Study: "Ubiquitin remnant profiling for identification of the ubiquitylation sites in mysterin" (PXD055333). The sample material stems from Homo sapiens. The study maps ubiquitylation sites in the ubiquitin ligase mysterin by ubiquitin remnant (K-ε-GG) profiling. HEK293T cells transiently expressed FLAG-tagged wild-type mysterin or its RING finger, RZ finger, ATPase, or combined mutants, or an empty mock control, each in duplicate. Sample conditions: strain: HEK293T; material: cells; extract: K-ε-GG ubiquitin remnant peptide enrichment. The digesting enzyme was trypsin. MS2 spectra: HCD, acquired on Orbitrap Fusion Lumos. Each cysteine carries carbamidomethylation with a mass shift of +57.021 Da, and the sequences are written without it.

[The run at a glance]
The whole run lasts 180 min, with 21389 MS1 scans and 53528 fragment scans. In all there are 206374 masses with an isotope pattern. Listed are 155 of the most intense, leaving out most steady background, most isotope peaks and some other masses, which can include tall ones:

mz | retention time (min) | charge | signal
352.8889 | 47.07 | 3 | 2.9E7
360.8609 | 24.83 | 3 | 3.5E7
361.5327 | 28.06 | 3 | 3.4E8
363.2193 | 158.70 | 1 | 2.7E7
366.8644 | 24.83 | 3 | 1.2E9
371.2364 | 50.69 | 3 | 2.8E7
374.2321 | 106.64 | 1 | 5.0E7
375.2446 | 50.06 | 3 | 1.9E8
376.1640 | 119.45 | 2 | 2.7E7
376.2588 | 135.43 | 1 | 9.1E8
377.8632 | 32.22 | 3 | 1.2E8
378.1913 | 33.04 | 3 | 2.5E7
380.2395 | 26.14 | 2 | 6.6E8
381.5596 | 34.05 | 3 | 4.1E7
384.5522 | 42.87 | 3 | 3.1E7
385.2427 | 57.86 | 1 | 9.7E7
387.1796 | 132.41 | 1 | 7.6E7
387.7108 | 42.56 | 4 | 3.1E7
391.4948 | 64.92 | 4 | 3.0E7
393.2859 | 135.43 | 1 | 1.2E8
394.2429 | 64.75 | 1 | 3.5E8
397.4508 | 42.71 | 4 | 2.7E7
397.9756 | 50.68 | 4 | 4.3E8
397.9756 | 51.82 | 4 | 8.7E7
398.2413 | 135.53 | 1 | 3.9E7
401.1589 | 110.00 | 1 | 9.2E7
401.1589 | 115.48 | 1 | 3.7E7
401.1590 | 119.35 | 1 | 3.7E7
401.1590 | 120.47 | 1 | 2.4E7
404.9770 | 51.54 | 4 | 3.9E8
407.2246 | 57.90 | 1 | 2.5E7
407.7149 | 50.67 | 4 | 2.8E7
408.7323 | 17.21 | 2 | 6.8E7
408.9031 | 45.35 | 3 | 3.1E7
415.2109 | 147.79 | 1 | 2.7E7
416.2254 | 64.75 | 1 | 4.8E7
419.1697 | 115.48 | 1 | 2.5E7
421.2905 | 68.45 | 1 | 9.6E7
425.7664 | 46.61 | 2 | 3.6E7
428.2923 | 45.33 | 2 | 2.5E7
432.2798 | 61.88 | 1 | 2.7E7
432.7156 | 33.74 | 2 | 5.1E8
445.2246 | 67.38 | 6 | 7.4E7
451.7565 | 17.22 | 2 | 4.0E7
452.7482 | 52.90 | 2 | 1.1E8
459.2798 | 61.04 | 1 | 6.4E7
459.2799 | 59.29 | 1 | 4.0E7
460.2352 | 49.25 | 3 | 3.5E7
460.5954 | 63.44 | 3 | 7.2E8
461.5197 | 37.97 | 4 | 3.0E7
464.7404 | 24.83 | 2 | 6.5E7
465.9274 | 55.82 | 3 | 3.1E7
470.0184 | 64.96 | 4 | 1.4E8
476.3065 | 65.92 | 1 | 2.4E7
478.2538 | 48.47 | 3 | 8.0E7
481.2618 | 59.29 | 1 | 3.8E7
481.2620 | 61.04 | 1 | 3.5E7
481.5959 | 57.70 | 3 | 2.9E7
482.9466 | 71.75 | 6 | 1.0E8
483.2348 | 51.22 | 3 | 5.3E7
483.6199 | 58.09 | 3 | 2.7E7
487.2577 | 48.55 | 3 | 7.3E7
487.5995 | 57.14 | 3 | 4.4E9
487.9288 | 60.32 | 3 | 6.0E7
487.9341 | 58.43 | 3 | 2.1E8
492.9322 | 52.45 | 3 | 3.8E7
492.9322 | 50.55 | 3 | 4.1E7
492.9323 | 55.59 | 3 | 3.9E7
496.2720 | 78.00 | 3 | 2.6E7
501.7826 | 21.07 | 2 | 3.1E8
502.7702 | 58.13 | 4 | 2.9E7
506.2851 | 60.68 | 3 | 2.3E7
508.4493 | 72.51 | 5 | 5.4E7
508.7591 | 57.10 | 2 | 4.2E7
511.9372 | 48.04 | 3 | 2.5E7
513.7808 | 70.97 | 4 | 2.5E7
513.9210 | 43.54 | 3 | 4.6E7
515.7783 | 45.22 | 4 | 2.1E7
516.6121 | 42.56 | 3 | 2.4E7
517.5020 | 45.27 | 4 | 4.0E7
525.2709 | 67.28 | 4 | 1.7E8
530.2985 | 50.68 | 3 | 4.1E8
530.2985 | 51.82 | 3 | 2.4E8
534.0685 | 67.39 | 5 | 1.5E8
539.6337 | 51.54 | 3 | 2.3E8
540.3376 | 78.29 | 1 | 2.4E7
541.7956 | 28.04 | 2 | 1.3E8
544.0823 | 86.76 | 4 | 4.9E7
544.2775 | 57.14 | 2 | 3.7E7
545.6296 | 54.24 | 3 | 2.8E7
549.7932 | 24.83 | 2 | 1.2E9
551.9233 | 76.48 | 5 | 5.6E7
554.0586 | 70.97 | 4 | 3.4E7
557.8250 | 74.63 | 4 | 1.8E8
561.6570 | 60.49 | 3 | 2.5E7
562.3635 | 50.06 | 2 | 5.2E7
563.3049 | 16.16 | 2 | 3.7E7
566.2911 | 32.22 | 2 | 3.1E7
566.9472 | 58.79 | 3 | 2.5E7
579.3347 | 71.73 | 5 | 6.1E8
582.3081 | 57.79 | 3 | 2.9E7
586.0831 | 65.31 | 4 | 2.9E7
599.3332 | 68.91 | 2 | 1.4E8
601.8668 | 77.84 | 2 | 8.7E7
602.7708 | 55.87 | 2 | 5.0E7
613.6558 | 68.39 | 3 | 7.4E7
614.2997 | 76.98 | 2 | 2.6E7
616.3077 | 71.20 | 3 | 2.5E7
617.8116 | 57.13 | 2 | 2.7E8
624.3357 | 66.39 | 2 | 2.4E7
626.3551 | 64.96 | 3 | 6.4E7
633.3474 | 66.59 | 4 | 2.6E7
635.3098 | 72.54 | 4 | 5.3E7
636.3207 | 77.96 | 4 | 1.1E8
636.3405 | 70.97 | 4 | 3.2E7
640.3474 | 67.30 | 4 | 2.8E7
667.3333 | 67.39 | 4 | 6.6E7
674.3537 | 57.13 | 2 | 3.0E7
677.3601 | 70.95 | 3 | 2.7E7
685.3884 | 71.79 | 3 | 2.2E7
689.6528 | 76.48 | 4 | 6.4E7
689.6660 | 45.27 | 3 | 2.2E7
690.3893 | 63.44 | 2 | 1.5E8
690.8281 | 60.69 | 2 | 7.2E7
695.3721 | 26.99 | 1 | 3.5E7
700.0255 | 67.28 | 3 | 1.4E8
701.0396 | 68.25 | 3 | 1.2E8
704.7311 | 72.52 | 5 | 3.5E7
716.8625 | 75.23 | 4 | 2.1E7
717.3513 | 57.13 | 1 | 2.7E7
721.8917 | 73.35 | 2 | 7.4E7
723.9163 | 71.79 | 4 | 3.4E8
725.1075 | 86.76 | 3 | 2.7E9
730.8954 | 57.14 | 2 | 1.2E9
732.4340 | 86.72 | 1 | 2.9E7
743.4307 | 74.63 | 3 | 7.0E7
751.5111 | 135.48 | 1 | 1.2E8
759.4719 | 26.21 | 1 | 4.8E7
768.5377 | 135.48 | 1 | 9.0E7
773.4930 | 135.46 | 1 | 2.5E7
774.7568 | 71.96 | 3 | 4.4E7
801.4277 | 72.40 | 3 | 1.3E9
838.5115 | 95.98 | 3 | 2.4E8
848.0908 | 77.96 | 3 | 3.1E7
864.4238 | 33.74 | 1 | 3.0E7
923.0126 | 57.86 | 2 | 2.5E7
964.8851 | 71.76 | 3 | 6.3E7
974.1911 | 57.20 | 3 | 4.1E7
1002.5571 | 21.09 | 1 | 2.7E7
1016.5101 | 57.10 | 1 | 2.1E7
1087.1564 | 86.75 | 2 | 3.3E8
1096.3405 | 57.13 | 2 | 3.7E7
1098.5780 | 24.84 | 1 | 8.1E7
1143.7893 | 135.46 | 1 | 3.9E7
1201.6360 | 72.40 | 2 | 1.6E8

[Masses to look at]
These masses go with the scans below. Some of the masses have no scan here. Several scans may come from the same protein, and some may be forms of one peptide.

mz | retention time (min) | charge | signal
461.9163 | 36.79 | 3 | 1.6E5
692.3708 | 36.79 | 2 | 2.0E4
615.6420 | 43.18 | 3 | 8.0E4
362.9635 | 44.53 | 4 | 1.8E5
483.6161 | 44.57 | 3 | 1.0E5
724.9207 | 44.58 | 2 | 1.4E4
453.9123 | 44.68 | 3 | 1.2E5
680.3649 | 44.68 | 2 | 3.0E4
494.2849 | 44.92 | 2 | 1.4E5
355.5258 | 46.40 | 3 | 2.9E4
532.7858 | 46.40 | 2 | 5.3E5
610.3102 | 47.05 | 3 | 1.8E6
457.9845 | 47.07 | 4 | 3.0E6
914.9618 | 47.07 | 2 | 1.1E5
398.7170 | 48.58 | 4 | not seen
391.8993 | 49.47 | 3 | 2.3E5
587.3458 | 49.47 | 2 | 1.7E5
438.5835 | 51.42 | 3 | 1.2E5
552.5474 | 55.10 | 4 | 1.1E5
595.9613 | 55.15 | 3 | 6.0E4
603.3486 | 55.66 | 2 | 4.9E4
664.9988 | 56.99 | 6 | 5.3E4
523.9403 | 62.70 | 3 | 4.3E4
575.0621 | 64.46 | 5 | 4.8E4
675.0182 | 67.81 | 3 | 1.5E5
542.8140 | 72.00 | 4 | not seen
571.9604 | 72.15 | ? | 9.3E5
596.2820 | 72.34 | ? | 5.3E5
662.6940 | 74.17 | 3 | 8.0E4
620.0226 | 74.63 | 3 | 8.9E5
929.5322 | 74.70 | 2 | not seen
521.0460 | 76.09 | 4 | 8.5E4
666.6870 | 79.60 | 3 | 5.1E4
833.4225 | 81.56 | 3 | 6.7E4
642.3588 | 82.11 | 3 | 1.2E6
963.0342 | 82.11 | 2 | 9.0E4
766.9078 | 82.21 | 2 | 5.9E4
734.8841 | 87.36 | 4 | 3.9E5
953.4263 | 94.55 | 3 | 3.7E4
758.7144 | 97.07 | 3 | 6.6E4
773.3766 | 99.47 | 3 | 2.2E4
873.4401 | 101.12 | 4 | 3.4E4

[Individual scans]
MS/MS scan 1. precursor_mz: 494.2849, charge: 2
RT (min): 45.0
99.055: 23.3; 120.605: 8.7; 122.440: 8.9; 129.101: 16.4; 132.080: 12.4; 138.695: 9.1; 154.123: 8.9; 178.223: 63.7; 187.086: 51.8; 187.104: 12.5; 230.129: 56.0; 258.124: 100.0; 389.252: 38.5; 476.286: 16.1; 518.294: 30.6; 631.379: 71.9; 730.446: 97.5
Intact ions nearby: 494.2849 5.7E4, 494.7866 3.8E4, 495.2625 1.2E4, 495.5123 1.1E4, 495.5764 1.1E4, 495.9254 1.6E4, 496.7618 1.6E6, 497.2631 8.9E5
Ions assigned: 129.10 (y1-H2O) | 230.13 (a2) | 258.12 (b2) | 389.25 (y2) | 518.29 (y3) | 631.38 (y4) | 730.45 (y5)
Shortlist:
- AWVLEK(gg)K, probability 0.95

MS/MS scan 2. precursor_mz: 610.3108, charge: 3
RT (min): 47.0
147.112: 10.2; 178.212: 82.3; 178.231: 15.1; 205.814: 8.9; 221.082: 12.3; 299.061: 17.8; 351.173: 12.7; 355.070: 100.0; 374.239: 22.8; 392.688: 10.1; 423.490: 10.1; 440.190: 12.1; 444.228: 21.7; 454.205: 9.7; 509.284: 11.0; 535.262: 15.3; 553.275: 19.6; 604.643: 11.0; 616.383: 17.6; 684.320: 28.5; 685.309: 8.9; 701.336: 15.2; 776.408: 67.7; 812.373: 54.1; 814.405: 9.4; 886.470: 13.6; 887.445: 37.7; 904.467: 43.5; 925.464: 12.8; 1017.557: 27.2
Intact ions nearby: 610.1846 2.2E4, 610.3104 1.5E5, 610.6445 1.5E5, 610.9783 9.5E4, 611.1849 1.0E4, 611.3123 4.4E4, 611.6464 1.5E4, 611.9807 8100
Ions assigned: 147.11 (y1) | 374.24 (y4) | 440.19 (b4) | 444.23 (y7-NH3 2+) | 509.28 (y8 2+) | 535.26 (b5-H2O) | 553.28 (b5) | 604.64 (p-NH3 3+) | 616.38 (y5) | 684.32 (b6) | 776.41 (y6) | 812.37 (b7) | 887.45 (y7-NH3) | 904.47 (y7) | 925.46 (b8) | 1017.56 (y8)
Shortlist:
- NSHTIMQIQCK(gg)GGLK, probability 0.99

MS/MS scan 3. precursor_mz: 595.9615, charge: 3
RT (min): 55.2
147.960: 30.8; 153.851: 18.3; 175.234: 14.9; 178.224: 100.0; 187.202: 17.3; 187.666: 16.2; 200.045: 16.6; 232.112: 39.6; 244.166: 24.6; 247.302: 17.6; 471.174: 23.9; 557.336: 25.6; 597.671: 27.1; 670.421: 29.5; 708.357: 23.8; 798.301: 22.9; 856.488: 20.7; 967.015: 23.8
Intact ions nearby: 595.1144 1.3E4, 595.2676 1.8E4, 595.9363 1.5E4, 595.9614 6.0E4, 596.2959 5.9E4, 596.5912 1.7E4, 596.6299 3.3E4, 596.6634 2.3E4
Ions assigned: 232.11 (a2) | 244.17 (y2) | 471.17 (int(PEED)) | 557.34 (y4) | 670.42 (y5) | 856.49 (y7)
Shortlist:
- CVLPEEDSGELAK(gg)PK, probability 0.90

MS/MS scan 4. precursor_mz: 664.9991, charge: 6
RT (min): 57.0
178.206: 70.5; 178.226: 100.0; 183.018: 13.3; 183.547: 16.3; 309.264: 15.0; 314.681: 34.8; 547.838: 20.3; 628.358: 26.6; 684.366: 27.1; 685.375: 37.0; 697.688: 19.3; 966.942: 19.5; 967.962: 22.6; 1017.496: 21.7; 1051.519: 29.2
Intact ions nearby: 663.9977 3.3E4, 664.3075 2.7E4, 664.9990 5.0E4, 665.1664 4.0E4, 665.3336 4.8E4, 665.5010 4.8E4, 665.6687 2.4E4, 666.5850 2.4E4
Ions assigned: 314.68 (y5 2+) | 628.36 (y5) | 684.37 (b8) | 685.38 (y6) | 1017.50 (b22-H2O 2+)
Shortlist:
- KAEAAAAAMATPARPGEAEDAAERPLQDEPAAAAGPGK(gg)GR, probability 0.60

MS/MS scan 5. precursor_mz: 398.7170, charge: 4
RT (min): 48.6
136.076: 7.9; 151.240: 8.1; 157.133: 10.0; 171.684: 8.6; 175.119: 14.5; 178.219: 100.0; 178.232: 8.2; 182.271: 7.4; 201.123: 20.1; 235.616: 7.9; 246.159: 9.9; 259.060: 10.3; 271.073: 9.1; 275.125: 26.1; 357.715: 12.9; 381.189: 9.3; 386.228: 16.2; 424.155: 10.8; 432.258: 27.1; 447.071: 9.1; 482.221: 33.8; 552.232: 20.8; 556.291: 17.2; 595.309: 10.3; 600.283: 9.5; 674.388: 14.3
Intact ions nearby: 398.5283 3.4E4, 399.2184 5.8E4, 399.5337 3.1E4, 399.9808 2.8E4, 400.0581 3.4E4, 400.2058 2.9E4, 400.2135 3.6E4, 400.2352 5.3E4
Ions assigned: 175.12 (y1) | 246.16 (y2) | 386.23 (y6 2+) | 432.26 (y4) | 552.23 (b5) | 674.39 (y5)
Shortlist:
- HWGGNVLGPK(gg)SVAR, probability 0.90

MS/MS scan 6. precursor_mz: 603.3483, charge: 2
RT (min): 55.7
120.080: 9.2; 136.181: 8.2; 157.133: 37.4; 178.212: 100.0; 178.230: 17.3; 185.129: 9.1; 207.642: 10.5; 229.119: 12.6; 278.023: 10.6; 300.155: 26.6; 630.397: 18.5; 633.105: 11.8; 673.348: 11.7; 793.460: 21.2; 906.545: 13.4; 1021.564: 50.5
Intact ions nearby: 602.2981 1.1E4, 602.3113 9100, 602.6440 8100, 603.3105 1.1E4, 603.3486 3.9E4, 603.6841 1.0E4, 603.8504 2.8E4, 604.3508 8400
Ions assigned: 157.13 (a2) | 185.13 (b2) | 229.12 (int(ID)) | 300.16 (b3) | 630.40 (y4) | 793.46 (y5) | 906.55 (y6) | 1021.56 (y7)
Shortlist:
- AIDLYK(gg)QLK, probability 0.80
- AIDLYKQLK(gg), probability 0.20

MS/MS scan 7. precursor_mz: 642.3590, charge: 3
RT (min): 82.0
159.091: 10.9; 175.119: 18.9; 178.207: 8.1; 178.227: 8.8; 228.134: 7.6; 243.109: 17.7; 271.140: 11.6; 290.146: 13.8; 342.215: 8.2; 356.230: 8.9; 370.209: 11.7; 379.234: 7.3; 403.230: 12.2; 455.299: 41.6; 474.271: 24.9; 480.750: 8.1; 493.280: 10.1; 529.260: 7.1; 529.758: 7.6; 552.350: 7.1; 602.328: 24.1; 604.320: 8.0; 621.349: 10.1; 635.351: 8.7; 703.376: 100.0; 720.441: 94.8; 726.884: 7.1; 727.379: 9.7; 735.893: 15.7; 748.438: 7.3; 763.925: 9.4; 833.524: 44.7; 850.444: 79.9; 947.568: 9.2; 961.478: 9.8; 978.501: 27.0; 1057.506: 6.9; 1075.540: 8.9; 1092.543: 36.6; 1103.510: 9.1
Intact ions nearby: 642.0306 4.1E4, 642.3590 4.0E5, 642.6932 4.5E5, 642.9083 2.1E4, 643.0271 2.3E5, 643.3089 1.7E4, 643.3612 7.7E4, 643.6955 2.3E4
Ions assigned: 175.12 (y1) | 228.13 (int(IN)) | 243.11 (int(NQ)) | 290.15 (y2) | 342.22 (int(K(gg)V)) | 356.23 (b2) | 379.23 (int(PPAI)) | 403.23 (y3) | 455.30 (b3) | 474.27 (y4) | 480.75 (y8-H2O 2+) | 493.28 (int(PPAIN)) | 552.35 (b4) | 602.33 (y5) | 703.38 (y6) | 720.44 (b6) | 726.88 (y13-H2O 2+) | 727.38 (y13-NH3 2+) | 735.89 (y13 2+) | 833.52 (b7) | 850.44 (y7) | 947.57 (b8) | 961.48 (y8-NH3) | 978.50 (y8) | 1092.54 (y9)
Shortlist:
- LK(gg)VPPAINQFTQALDR, probability 0.99

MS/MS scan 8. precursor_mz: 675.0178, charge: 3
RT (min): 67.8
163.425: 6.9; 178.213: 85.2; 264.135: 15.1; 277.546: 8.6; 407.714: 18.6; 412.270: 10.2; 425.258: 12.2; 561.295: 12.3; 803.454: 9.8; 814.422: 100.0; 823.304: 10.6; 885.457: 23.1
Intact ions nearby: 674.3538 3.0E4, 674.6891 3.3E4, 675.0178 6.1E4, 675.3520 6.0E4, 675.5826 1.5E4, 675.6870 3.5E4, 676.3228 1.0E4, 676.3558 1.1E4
Ions assigned: 264.14 (a2) | 407.71 (y6 2+) | 425.26 (y3) | 561.30 (b8-NH3 2+) | 814.42 (y6) | 885.46 (y7)
Shortlist:
- QYYTLLNK(gg)APEYLHR, probability 0.60

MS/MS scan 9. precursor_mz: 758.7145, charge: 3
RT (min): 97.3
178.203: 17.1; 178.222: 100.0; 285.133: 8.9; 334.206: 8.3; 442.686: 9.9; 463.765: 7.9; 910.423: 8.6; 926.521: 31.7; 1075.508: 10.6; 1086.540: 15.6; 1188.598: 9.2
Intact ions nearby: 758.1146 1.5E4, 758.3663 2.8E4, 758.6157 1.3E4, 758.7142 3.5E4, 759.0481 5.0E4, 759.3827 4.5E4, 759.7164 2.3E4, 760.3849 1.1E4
Ions assigned: 285.13 (b2) | 463.77 (y8 2+) | 910.42 (b7-H2O) | 926.52 (y8) | 1075.51 (b8) | 1086.54 (y9) | 1188.60 (b9)
Shortlist:
- HFQEISWFLCPFHLSVAR, probability 0.60

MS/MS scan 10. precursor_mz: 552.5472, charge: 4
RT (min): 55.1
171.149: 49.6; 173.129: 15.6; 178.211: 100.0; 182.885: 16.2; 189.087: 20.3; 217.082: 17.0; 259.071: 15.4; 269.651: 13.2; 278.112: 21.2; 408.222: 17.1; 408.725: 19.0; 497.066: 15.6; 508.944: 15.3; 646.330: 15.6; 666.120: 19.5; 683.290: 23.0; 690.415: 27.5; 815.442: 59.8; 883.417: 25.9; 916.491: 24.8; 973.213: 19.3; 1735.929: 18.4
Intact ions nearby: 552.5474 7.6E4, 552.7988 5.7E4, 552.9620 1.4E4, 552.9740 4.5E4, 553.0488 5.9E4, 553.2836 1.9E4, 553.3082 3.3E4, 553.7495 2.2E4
Ions assigned: 171.15 (a2) | 408.22 (y6 2+) | 815.44 (y6) | 916.49 (y7)
Shortlist:
- VVSISSEHLEPITPTK(gg)NNK, probability 0.55
- VVSISSEHLEPITPTKNNK(gg), probability 0.05

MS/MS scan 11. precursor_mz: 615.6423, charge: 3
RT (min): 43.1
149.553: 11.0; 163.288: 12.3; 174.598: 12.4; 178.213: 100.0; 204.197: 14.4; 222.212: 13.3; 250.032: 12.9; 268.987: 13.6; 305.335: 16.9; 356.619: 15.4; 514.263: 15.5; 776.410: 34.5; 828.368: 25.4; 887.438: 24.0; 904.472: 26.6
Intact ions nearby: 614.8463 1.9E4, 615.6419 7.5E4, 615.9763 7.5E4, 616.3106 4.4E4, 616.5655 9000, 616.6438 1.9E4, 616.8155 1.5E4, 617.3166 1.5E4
Relative to scan 2, this peptide measures about 15.99 Da heavier. The peaks in common include scan 2's y6 and y7. Shifted by that mass: that scan's b7 to 828.37.
Ions assigned: 776.41 (y6) | 828.37 (b7) | 887.44 (y7-NH3) | 904.47 (y7)
Shortlist:
- NSHTIM(ox)QIQCK(gg)GGLK, probability 0.60

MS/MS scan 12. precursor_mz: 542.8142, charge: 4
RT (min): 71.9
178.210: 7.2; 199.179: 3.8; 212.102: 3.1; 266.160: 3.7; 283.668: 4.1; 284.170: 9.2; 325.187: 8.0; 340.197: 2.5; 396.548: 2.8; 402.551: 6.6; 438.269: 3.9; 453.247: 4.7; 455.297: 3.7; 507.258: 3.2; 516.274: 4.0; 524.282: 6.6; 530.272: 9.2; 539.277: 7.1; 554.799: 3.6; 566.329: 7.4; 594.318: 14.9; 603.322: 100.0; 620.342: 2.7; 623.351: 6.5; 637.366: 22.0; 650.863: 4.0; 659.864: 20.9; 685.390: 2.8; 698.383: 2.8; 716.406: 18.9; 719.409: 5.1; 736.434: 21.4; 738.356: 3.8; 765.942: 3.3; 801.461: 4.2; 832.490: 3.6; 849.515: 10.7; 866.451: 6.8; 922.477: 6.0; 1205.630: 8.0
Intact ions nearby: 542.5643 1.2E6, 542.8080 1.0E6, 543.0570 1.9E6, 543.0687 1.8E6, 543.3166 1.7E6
Ions assigned: 325.19 (b3) | 438.27 (b4) | 566.33 (y9-NH3 2+) | 623.35 (y10 2+) | 801.46 (y13 2+)
Shortlist:
- LPNLESLRPRSQLM(ox)LTRK, probability 0.60

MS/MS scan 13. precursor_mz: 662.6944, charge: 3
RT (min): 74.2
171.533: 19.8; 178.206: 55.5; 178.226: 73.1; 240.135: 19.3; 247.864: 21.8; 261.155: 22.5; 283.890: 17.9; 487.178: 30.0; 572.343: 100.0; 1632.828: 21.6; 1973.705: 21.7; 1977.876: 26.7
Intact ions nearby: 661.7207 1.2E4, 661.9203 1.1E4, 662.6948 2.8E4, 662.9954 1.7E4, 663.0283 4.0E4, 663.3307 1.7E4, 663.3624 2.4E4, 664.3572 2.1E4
Ions assigned: 261.16 (y2) | 487.18 (b4) | 572.34 (y5)
Shortlist:
- DDQQVFIQK(gg)VVPITNK, probability 0.60

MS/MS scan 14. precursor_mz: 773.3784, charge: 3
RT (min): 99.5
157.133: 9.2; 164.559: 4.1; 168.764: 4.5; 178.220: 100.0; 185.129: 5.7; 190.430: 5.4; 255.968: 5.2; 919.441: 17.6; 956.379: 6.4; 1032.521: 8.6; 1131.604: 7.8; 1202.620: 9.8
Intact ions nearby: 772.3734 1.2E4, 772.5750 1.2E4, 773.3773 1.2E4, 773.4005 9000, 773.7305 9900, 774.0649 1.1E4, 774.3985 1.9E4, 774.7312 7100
Ions assigned: 1032.52 (y9) | 1202.62 (y11)
Shortlist:
- MK(gg)TYDTYVGIGWLIPGM(ox)DK, probability 0.60

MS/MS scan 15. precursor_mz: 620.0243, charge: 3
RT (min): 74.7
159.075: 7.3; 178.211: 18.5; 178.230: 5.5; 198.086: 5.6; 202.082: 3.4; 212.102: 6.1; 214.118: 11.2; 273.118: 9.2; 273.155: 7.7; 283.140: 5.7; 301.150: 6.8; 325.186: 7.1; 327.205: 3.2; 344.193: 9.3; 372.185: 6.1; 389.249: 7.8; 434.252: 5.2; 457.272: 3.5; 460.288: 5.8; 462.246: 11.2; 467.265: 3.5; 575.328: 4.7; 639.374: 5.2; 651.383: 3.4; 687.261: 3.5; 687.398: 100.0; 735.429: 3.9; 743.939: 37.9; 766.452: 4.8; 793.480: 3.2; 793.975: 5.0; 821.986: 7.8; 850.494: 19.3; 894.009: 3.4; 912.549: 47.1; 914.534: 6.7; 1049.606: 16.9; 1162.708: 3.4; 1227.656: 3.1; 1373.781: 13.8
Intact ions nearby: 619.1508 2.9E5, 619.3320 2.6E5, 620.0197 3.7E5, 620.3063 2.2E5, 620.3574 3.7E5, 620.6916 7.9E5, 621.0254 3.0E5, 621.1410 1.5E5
Ions assigned: 344.19 (a2) | 372.19 (b2) | 457.27 (a3) | 467.27 (b3-H2O) | 687.40 (y11 2+) | 735.43 (y12-NH3 2+) | 743.94 (y12 2+) | 1373.78 (y11)
Shortlist:
- K(gg)EIKQLKQVIETMR, probability 0.60

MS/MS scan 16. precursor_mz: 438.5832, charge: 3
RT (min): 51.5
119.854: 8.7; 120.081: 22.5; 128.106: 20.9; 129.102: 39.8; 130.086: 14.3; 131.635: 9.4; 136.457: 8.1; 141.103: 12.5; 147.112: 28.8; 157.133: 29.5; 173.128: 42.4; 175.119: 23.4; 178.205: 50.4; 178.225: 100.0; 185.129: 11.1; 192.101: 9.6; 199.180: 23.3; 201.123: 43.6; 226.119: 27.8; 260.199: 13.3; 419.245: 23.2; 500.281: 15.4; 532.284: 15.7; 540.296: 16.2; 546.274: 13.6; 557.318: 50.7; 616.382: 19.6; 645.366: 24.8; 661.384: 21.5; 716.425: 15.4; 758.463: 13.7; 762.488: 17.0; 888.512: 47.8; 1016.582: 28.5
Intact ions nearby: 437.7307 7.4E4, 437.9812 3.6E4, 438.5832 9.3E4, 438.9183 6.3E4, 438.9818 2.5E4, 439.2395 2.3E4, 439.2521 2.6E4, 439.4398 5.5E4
Ions assigned: 173.13 (a2) | 175.12 (y1) | 201.12 (b2) | 419.25 (y3) | 500.28 (y7-NH3 2+) | 557.32 (y8 2+) | 661.38 (y4) | 888.51 (y6) | 1016.58 (y7)
Shortlist:
- VTPQNLK(gg)MLR, probability 0.90

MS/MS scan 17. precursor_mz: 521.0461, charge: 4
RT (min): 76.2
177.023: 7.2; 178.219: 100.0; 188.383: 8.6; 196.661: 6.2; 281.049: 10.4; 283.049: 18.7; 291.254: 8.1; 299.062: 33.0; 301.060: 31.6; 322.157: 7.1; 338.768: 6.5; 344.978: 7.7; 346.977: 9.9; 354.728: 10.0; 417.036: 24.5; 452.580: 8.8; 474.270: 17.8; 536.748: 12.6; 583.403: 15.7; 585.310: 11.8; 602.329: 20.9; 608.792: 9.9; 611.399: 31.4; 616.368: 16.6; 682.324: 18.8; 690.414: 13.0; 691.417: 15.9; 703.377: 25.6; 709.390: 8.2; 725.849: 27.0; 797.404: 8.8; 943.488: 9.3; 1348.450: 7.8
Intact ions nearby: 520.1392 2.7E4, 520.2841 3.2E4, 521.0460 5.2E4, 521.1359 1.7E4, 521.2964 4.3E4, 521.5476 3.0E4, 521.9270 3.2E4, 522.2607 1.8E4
Against scan 7, this peptide measures about 156.10 Da heavier. The peaks in common include that scan's y4, y5 and y6. Moved by the same mass: that scan's b3 to 611.40 (b4 here).
Ions assigned: 354.73 (b5 2+) | 474.27 (y4) | 583.40 (a4) | 585.31 (y5-NH3) | 602.33 (y5) | 611.40 (b4) | 616.37 (b10 2+) | 691.42 (b5-NH3) | 703.38 (y6)
Shortlist:
- RLK(gg)VPPAINQFTQALDR, probability 0.90

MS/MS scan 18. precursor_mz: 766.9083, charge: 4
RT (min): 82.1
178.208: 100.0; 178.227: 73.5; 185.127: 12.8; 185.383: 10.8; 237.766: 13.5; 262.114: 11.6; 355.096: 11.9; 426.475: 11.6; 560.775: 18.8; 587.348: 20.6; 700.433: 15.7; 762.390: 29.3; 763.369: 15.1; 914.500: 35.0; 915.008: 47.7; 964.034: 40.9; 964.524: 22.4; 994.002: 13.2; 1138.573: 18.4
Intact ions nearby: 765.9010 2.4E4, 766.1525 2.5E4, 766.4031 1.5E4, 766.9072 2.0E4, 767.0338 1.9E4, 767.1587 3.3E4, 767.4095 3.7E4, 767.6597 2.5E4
Ions assigned: 560.78 (b10-H2O 2+) | 587.35 (y5) | 700.43 (y6) | 762.39 (b7) | 914.50 (y16 2+) | 915.01 (y16 2+ isotope) | 964.03 (y17 2+) | 1138.57 (b10)
Shortlist:
- KTCTTVAFTQVNSEDK(gg)GALAKLVEAIR, probability 0.30
- KTCTTVAFTQVNSEDKGALAK(gg)LVEAIR, probability 0.30

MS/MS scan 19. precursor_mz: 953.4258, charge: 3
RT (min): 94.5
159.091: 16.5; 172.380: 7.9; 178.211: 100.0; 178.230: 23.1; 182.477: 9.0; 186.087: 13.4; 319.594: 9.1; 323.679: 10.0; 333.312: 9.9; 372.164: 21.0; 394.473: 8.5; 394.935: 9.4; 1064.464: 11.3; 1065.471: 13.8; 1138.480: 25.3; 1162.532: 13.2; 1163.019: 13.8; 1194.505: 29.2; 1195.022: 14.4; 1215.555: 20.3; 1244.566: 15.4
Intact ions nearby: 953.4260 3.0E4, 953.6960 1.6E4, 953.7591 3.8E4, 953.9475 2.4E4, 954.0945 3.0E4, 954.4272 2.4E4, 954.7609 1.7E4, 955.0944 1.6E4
Ions assigned: 159.09 (immonium W) | 186.09 (b2) | 372.16 (b3) | 1064.46 (y17 2+) | 1194.51 (y19 2+) | 1215.56 (y10)
Shortlist:
- GQWVLM(ox)YFGFTHCPDICPDELEK, probability 0.60

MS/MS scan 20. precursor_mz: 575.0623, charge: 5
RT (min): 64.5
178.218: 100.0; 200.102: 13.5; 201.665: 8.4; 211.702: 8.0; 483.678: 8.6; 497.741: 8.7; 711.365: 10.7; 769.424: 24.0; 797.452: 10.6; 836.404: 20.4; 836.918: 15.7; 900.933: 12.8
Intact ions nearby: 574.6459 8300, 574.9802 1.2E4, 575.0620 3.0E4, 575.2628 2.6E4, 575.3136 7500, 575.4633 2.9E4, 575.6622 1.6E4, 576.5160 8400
Ions assigned: 711.37 (y11 2+) | 836.40 (y13 2+) | 900.93 (y14 2+)
Shortlist:
- YDYNSGEELESYK(gg)GHFGPIHCVR, probability 0.60

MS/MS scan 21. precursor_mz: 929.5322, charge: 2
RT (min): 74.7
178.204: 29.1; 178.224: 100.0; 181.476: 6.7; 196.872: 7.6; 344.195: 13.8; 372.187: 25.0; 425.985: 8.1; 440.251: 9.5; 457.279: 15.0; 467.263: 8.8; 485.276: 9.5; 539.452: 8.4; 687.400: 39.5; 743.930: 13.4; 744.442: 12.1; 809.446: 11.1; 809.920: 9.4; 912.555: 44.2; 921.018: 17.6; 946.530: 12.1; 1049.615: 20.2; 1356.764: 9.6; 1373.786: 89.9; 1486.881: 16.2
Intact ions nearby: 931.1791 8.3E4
Ions assigned: 344.20 (a2) | 372.19 (b2) | 457.28 (a3) | 467.26 (b3-H2O) | 485.28 (b3) | 687.40 (y11 2+) | 743.93 (y12 2+) | 921.02 (p-NH3 2+) | 1356.76 (y11-NH3) | 1373.79 (y11) | 1486.88 (y12)
Shortlist:
- K(gg)EIKQLKQVIETMR, probability 0.60

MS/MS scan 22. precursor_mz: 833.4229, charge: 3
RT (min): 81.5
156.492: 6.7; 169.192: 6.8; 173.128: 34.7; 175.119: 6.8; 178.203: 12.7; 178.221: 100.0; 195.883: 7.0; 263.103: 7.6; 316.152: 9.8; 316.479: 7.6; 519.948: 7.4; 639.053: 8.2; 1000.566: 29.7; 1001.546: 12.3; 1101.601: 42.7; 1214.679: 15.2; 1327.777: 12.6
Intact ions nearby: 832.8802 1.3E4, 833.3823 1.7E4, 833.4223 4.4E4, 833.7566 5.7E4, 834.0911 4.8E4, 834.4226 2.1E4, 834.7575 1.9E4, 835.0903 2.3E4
Ions assigned: 173.13 (a2) | 175.12 (y1) | 263.10 (int(DF)) | 316.15 (b3) | 1000.57 (y8) | 1101.60 (y9) | 1214.68 (y10) | 1327.78 (y11)
Shortlist:
- TVDFTQDSNYLLTGGQDK(gg)LLR, probability 0.90

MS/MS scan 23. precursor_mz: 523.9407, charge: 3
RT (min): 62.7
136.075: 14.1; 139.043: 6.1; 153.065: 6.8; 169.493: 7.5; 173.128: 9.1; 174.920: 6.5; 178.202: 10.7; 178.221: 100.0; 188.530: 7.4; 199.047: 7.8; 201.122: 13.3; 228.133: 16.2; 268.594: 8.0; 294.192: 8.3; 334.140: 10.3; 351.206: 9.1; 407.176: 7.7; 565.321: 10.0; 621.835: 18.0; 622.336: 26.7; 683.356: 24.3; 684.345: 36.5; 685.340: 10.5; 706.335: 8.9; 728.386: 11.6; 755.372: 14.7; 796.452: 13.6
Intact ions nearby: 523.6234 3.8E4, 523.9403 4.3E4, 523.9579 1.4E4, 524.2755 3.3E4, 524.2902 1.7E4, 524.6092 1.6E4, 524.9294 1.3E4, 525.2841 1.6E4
Ions assigned: 136.08 (immonium Y) | 351.21 (y3) | 684.35 (y6) | 755.37 (y7)
Shortlist:
- LPK(gg)YAQAGFEGFK, probability 0.90

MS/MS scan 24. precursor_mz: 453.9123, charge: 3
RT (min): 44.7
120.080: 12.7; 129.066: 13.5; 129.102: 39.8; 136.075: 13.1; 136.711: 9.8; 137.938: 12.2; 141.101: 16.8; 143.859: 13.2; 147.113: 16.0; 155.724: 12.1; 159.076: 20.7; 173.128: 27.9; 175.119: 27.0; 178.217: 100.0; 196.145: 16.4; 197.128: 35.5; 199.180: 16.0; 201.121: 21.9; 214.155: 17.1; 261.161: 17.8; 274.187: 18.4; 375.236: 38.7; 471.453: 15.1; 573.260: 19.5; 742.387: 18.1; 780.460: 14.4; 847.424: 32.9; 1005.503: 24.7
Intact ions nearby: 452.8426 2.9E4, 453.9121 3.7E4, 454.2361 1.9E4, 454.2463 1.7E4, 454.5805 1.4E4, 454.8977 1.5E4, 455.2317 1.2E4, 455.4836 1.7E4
Ions assigned: 175.12 (y1) | 214.16 (a2) | 274.19 (y2) | 375.24 (y3) | 847.42 (y6) | 1005.50 (y8)
Shortlist:
- QILSADDK(gg)TVR, probability 0.99

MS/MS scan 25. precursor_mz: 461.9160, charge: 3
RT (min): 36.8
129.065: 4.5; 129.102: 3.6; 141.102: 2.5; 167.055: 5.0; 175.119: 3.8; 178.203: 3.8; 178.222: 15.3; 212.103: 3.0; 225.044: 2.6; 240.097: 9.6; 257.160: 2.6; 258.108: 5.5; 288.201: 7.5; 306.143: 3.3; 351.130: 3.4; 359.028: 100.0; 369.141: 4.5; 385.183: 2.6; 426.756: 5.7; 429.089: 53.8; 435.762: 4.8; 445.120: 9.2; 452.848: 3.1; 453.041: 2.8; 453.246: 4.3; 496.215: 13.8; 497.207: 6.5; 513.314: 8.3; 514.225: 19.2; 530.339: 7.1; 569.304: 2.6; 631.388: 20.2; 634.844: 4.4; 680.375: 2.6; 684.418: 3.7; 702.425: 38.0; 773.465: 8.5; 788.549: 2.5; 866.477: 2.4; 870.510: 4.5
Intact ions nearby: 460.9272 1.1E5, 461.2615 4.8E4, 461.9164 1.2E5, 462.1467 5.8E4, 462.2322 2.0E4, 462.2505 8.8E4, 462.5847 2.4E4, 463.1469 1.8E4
Ions assigned: 175.12 (y1) | 240.10 (b2-NH3) | 257.16 (y3-NH3 2+) | 258.11 (int(QE)) | 288.20 (y2) | 369.14 (b3-NH3) | 426.76 (y7-H2O 2+) | 435.76 (y7 2+) | 496.22 (b4-H2O) | 513.31 (y3-NH3) | 514.23 (b4) | 530.34 (y3) | 631.39 (y4) | 684.42 (y5-H2O) | 702.43 (y5) | 773.47 (y6) | 870.51 (y7)
Shortlist:
- QQEQPAATK(gg)IR, probability 0.99

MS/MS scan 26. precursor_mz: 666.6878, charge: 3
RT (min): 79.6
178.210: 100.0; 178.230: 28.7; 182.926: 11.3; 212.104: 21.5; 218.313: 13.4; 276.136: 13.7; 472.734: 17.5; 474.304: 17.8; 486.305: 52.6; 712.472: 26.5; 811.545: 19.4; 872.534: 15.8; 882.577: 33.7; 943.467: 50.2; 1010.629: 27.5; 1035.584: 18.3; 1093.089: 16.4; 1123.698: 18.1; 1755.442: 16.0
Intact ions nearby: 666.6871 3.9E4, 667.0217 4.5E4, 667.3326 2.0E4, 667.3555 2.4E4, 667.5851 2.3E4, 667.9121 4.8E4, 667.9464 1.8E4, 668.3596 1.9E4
Ions assigned: 474.30 (y4) | 872.53 (y7) | 1035.58 (y8)
Shortlist:
- ETFQVLNMYGK(gg)VVTVR, probability 0.60

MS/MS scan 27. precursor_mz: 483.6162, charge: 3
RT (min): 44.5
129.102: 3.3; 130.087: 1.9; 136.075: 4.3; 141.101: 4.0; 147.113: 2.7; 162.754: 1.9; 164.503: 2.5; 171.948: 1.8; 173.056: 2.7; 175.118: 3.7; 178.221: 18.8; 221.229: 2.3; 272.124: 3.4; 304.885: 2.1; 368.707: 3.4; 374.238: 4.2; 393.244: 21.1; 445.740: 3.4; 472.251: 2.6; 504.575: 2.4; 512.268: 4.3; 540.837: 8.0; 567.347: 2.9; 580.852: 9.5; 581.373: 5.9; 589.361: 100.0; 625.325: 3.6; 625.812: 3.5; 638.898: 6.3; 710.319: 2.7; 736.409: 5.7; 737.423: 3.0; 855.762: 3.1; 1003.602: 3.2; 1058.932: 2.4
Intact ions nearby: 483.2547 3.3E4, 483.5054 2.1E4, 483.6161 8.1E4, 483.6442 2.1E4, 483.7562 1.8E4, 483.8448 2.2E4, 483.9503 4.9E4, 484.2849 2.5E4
Ions assigned: 173.06 (b2) | 175.12 (y1) | 272.12 (b3) | 393.24 (y9 3+) | 540.84 (y8 2+) | 580.85 (y9-NH3 2+) | 581.37 (y5) | 589.36 (y9 2+) | 638.90 (y10 2+)
Shortlist:
- GDVPTK(gg)RPPVLR, probability 0.90

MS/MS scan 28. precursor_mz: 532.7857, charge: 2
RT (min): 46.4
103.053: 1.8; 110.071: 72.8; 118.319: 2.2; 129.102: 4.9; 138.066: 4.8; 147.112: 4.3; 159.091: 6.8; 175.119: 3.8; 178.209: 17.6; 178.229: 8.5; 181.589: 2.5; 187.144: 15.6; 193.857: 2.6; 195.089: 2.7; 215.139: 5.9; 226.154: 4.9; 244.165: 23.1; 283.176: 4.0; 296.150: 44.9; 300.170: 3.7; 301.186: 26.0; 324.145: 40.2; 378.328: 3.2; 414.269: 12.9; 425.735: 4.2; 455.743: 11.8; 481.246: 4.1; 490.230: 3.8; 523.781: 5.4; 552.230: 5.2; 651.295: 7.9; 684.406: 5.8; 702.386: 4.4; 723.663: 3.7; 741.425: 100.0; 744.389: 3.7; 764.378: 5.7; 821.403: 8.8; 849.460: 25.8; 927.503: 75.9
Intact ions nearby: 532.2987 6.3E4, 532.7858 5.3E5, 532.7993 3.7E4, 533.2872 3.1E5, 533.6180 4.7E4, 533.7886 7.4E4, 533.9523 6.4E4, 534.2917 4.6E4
Ions assigned: 110.07 (immonium H) | 129.10 (y1-H2O) | 147.11 (y1) | 159.09 (immonium W) | 226.15 (y2-H2O) | 244.17 (y2) | 283.18 (y3-H2O) | 296.15 (a2) | 301.19 (y3) | 324.15 (b2) | 414.27 (y4) | 455.74 (y9-NH3 2+) | 523.78 (p-H2O 2+) | 552.23 (b5) | 651.30 (b6) | 684.41 (y7) | 741.43 (y8) | 764.38 (b7) | 821.40 (b8) | 927.50 (y9)
Shortlist:
- HWGGNVLGPK, probability 0.99

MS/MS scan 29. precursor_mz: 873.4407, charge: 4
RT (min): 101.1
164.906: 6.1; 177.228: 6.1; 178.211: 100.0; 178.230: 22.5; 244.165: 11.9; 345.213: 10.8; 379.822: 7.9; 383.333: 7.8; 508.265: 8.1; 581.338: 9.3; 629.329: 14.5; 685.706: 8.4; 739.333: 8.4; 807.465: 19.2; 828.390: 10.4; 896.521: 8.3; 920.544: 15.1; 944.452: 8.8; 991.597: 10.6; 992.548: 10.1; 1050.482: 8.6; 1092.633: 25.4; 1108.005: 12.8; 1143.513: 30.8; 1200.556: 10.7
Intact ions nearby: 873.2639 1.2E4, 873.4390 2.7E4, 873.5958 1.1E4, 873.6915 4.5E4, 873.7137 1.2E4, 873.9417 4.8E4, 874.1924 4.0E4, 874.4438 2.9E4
Ions assigned: 244.17 (y2) | 345.21 (y3) | 807.47 (y7) | 920.54 (y8) | 944.45 (b7) | 991.60 (y9) | 1050.48 (b17 2+) | 1092.63 (y10) | 1108.01 (b18 2+) | 1143.51 (b19 2+)
Shortlist:
- MK(gg)DNDLLVTELYHDPSNDAITALSVYLTPK, probability 0.90

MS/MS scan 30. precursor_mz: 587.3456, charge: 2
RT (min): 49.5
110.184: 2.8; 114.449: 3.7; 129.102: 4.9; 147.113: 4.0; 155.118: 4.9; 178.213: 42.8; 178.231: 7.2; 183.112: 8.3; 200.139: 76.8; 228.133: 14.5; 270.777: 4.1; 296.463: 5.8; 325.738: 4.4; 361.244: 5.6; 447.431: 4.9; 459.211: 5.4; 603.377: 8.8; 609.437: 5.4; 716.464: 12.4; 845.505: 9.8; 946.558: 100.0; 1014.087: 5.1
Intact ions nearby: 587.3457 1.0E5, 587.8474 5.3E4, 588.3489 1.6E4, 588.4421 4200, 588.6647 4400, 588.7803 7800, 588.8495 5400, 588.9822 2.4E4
Ions assigned: 129.10 (y1-H2O) | 147.11 (y1) | 200.14 (a2) | 228.13 (b2) | 361.24 (y3) | 603.38 (y4) | 716.46 (y5) | 845.51 (y6) | 946.56 (y7)
Shortlist:
- NITELK(gg)TLK, probability 0.99

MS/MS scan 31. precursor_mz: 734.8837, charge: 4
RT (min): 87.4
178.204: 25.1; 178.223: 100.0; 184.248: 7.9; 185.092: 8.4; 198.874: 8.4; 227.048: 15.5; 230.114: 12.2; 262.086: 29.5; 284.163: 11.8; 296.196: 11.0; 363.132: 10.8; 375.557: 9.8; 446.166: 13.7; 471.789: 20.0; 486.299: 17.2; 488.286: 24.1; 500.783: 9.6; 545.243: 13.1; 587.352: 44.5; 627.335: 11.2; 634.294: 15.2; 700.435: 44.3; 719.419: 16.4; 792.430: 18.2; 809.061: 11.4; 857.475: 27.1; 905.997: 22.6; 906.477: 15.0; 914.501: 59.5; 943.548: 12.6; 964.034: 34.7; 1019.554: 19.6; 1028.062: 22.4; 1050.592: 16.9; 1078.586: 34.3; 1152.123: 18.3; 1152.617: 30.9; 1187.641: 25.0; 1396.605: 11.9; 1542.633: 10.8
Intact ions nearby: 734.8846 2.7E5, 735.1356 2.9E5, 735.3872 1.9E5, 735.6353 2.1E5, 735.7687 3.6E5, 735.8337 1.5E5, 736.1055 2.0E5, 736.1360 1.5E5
Ions assigned: 230.11 (int(TQ)) | 262.09 (b2) | 363.13 (b3) | 446.17 (b4-H2O) | 471.79 (y7 2+) | 488.29 (y4) | 545.24 (b5-H2O) | 587.35 (y5) | 700.44 (y6) | 857.48 (y15 2+) | 914.50 (y16 2+) | 964.03 (y17 2+) | 1019.55 (y18-NH3 2+) | 1028.06 (y18 2+) | 1078.59 (y19 2+) | 1152.12 (y20 2+) | 1152.62 (y20 2+ isotope) | 1187.64 (y21 2+)
Shortlist:
- TCTTVAFTQVNSEDKGALAK(gg)LVEAIR, probability 0.95

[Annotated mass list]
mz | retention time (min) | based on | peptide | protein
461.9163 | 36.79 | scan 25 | QQEQPAATK(gg)IR | RFC5
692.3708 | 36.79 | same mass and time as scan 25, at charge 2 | QQEQPAATK(gg)IR | RFC5
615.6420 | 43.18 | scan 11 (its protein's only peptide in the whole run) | NSHTIM(ox)QIQCK(gg)GGLK (uncertain) | PIK3CA, if the peptide is right (rests on one peptide)
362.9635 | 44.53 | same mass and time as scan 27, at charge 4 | GDVPTK(gg)RPPVLR | RPL7A
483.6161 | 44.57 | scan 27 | GDVPTK(gg)RPPVLR | RPL7A
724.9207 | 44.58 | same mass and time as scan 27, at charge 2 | GDVPTK(gg)RPPVLR | RPL7A
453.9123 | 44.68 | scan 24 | QILSADDK(gg)TVR | STRAP
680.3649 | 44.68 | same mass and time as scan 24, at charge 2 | QILSADDK(gg)TVR | STRAP
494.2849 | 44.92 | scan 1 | AWVLEK(gg)K | BUD23
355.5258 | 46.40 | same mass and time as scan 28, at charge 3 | HWGGNVLGPK | RPL7A
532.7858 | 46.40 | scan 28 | HWGGNVLGPK | RPL7A
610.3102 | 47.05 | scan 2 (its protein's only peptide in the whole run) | NSHTIMQIQCK(gg)GGLK | PIK3CA (rests on one peptide)
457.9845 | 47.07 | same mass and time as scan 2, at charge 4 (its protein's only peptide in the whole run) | NSHTIMQIQCK(gg)GGLK | PIK3CA (rests on one peptide)
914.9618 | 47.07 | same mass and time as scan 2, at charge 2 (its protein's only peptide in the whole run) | NSHTIMQIQCK(gg)GGLK | PIK3CA (rests on one peptide)
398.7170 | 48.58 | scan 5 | HWGGNVLGPK(gg)SVAR | RPL7A
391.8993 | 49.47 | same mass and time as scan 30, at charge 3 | NITELK(gg)TLK | RFC5
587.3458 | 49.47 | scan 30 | NITELK(gg)TLK | RFC5
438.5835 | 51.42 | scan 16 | VTPQNLK(gg)MLR | RPL7L1
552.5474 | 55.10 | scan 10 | VVSISSEHLEPITPTK(gg)NNK (uncertain) | SUPT5H, if the peptide is right
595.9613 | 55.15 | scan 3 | CVLPEEDSGELAK(gg)PK | STRAP
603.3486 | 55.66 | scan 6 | AIDLYK(gg)QLK (site uncertain) | CHUK
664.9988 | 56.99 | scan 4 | KAEAAAAAMATPARPGEAEDAAERPLQDEPAAAAGPGK(gg)GR (uncertain) | ZCCHC3, if the peptide is right
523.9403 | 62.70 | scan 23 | LPK(gg)YAQAGFEGFK | SNRNP200
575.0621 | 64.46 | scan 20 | YDYNSGEELESYK(gg)GHFGPIHCVR (uncertain) | STRAP, if the peptide is right
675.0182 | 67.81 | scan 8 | QYYTLLNK(gg)APEYLHR (uncertain) | G3BP2, if the peptide is right
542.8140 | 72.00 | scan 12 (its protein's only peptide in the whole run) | LPNLESLRPRSQLM(ox)LTRK (uncertain) | KANSL1, if the peptide is right (rests on one peptide)
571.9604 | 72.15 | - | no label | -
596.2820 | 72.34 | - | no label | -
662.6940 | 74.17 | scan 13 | DDQQVFIQK(gg)VVPITNK (uncertain) | KCTD3, if the peptide is right
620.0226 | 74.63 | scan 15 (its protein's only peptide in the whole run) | K(gg)EIKQLKQVIETMR (uncertain) | SYBU, if the peptide is right (rests on one peptide)
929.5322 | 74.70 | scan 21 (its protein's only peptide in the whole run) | K(gg)EIKQLKQVIETMR (uncertain) | SYBU, if the peptide is right (rests on one peptide)
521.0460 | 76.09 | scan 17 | RLK(gg)VPPAINQFTQALDR | RPL7A
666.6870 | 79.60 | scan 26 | ETFQVLNMYGK(gg)VVTVR (uncertain) | SUPT5H, if the peptide is right
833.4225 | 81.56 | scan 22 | TVDFTQDSNYLLTGGQDK(gg)LLR | STRAP
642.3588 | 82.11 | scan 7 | LK(gg)VPPAINQFTQALDR | RPL7A
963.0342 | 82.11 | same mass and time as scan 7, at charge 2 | LK(gg)VPPAINQFTQALDR | RPL7A
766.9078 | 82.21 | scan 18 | KTCTTVAFTQVNSEDK(gg)GALAKLVEAIR (only a guess) | RPL7A, if the peptide is right
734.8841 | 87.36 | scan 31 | TCTTVAFTQVNSEDKGALAK(gg)LVEAIR | RPL7A
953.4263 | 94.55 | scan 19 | GQWVLM(ox)YFGFTHCPDICPDELEK (uncertain) | SCO2, if the peptide is right
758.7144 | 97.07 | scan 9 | HFQEISWFLCPFHLSVAR (uncertain) | RPL7L1, if the peptide is right
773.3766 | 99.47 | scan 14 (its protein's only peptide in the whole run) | MK(gg)TYDTYVGIGWLIPGM(ox)DK (uncertain) | FKBP9, if the peptide is right (rests on one peptide)
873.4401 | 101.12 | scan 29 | MK(gg)DNDLLVTELYHDPSNDAITALSVYLTPK | KCTD3

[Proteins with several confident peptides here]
- Scans 3, 22 and 24: 3 peptides of Serine-threonine kinase receptor-associated protein (STRAP, Q9Y3F4). These scans cover residues 105-125, 157-167 and 305-319 of its 350 residues. Scan 20 may belong here too.
- Scans 5, 7, 17, 27, 28 and 31: 6 peptides of Large ribosomal subunit protein eL8 (RPL7A, P62424). These scans cover residues 73-89, 126-137, 198-223 and 236-249 of its 266 residues. Scan 18 may belong here too.
- Scans 25 and 30: 2 peptides of Replication factor C subunit 5 (RFC5, P40937). These scans cover residues 8-18 and 265-273 of its 340 residues.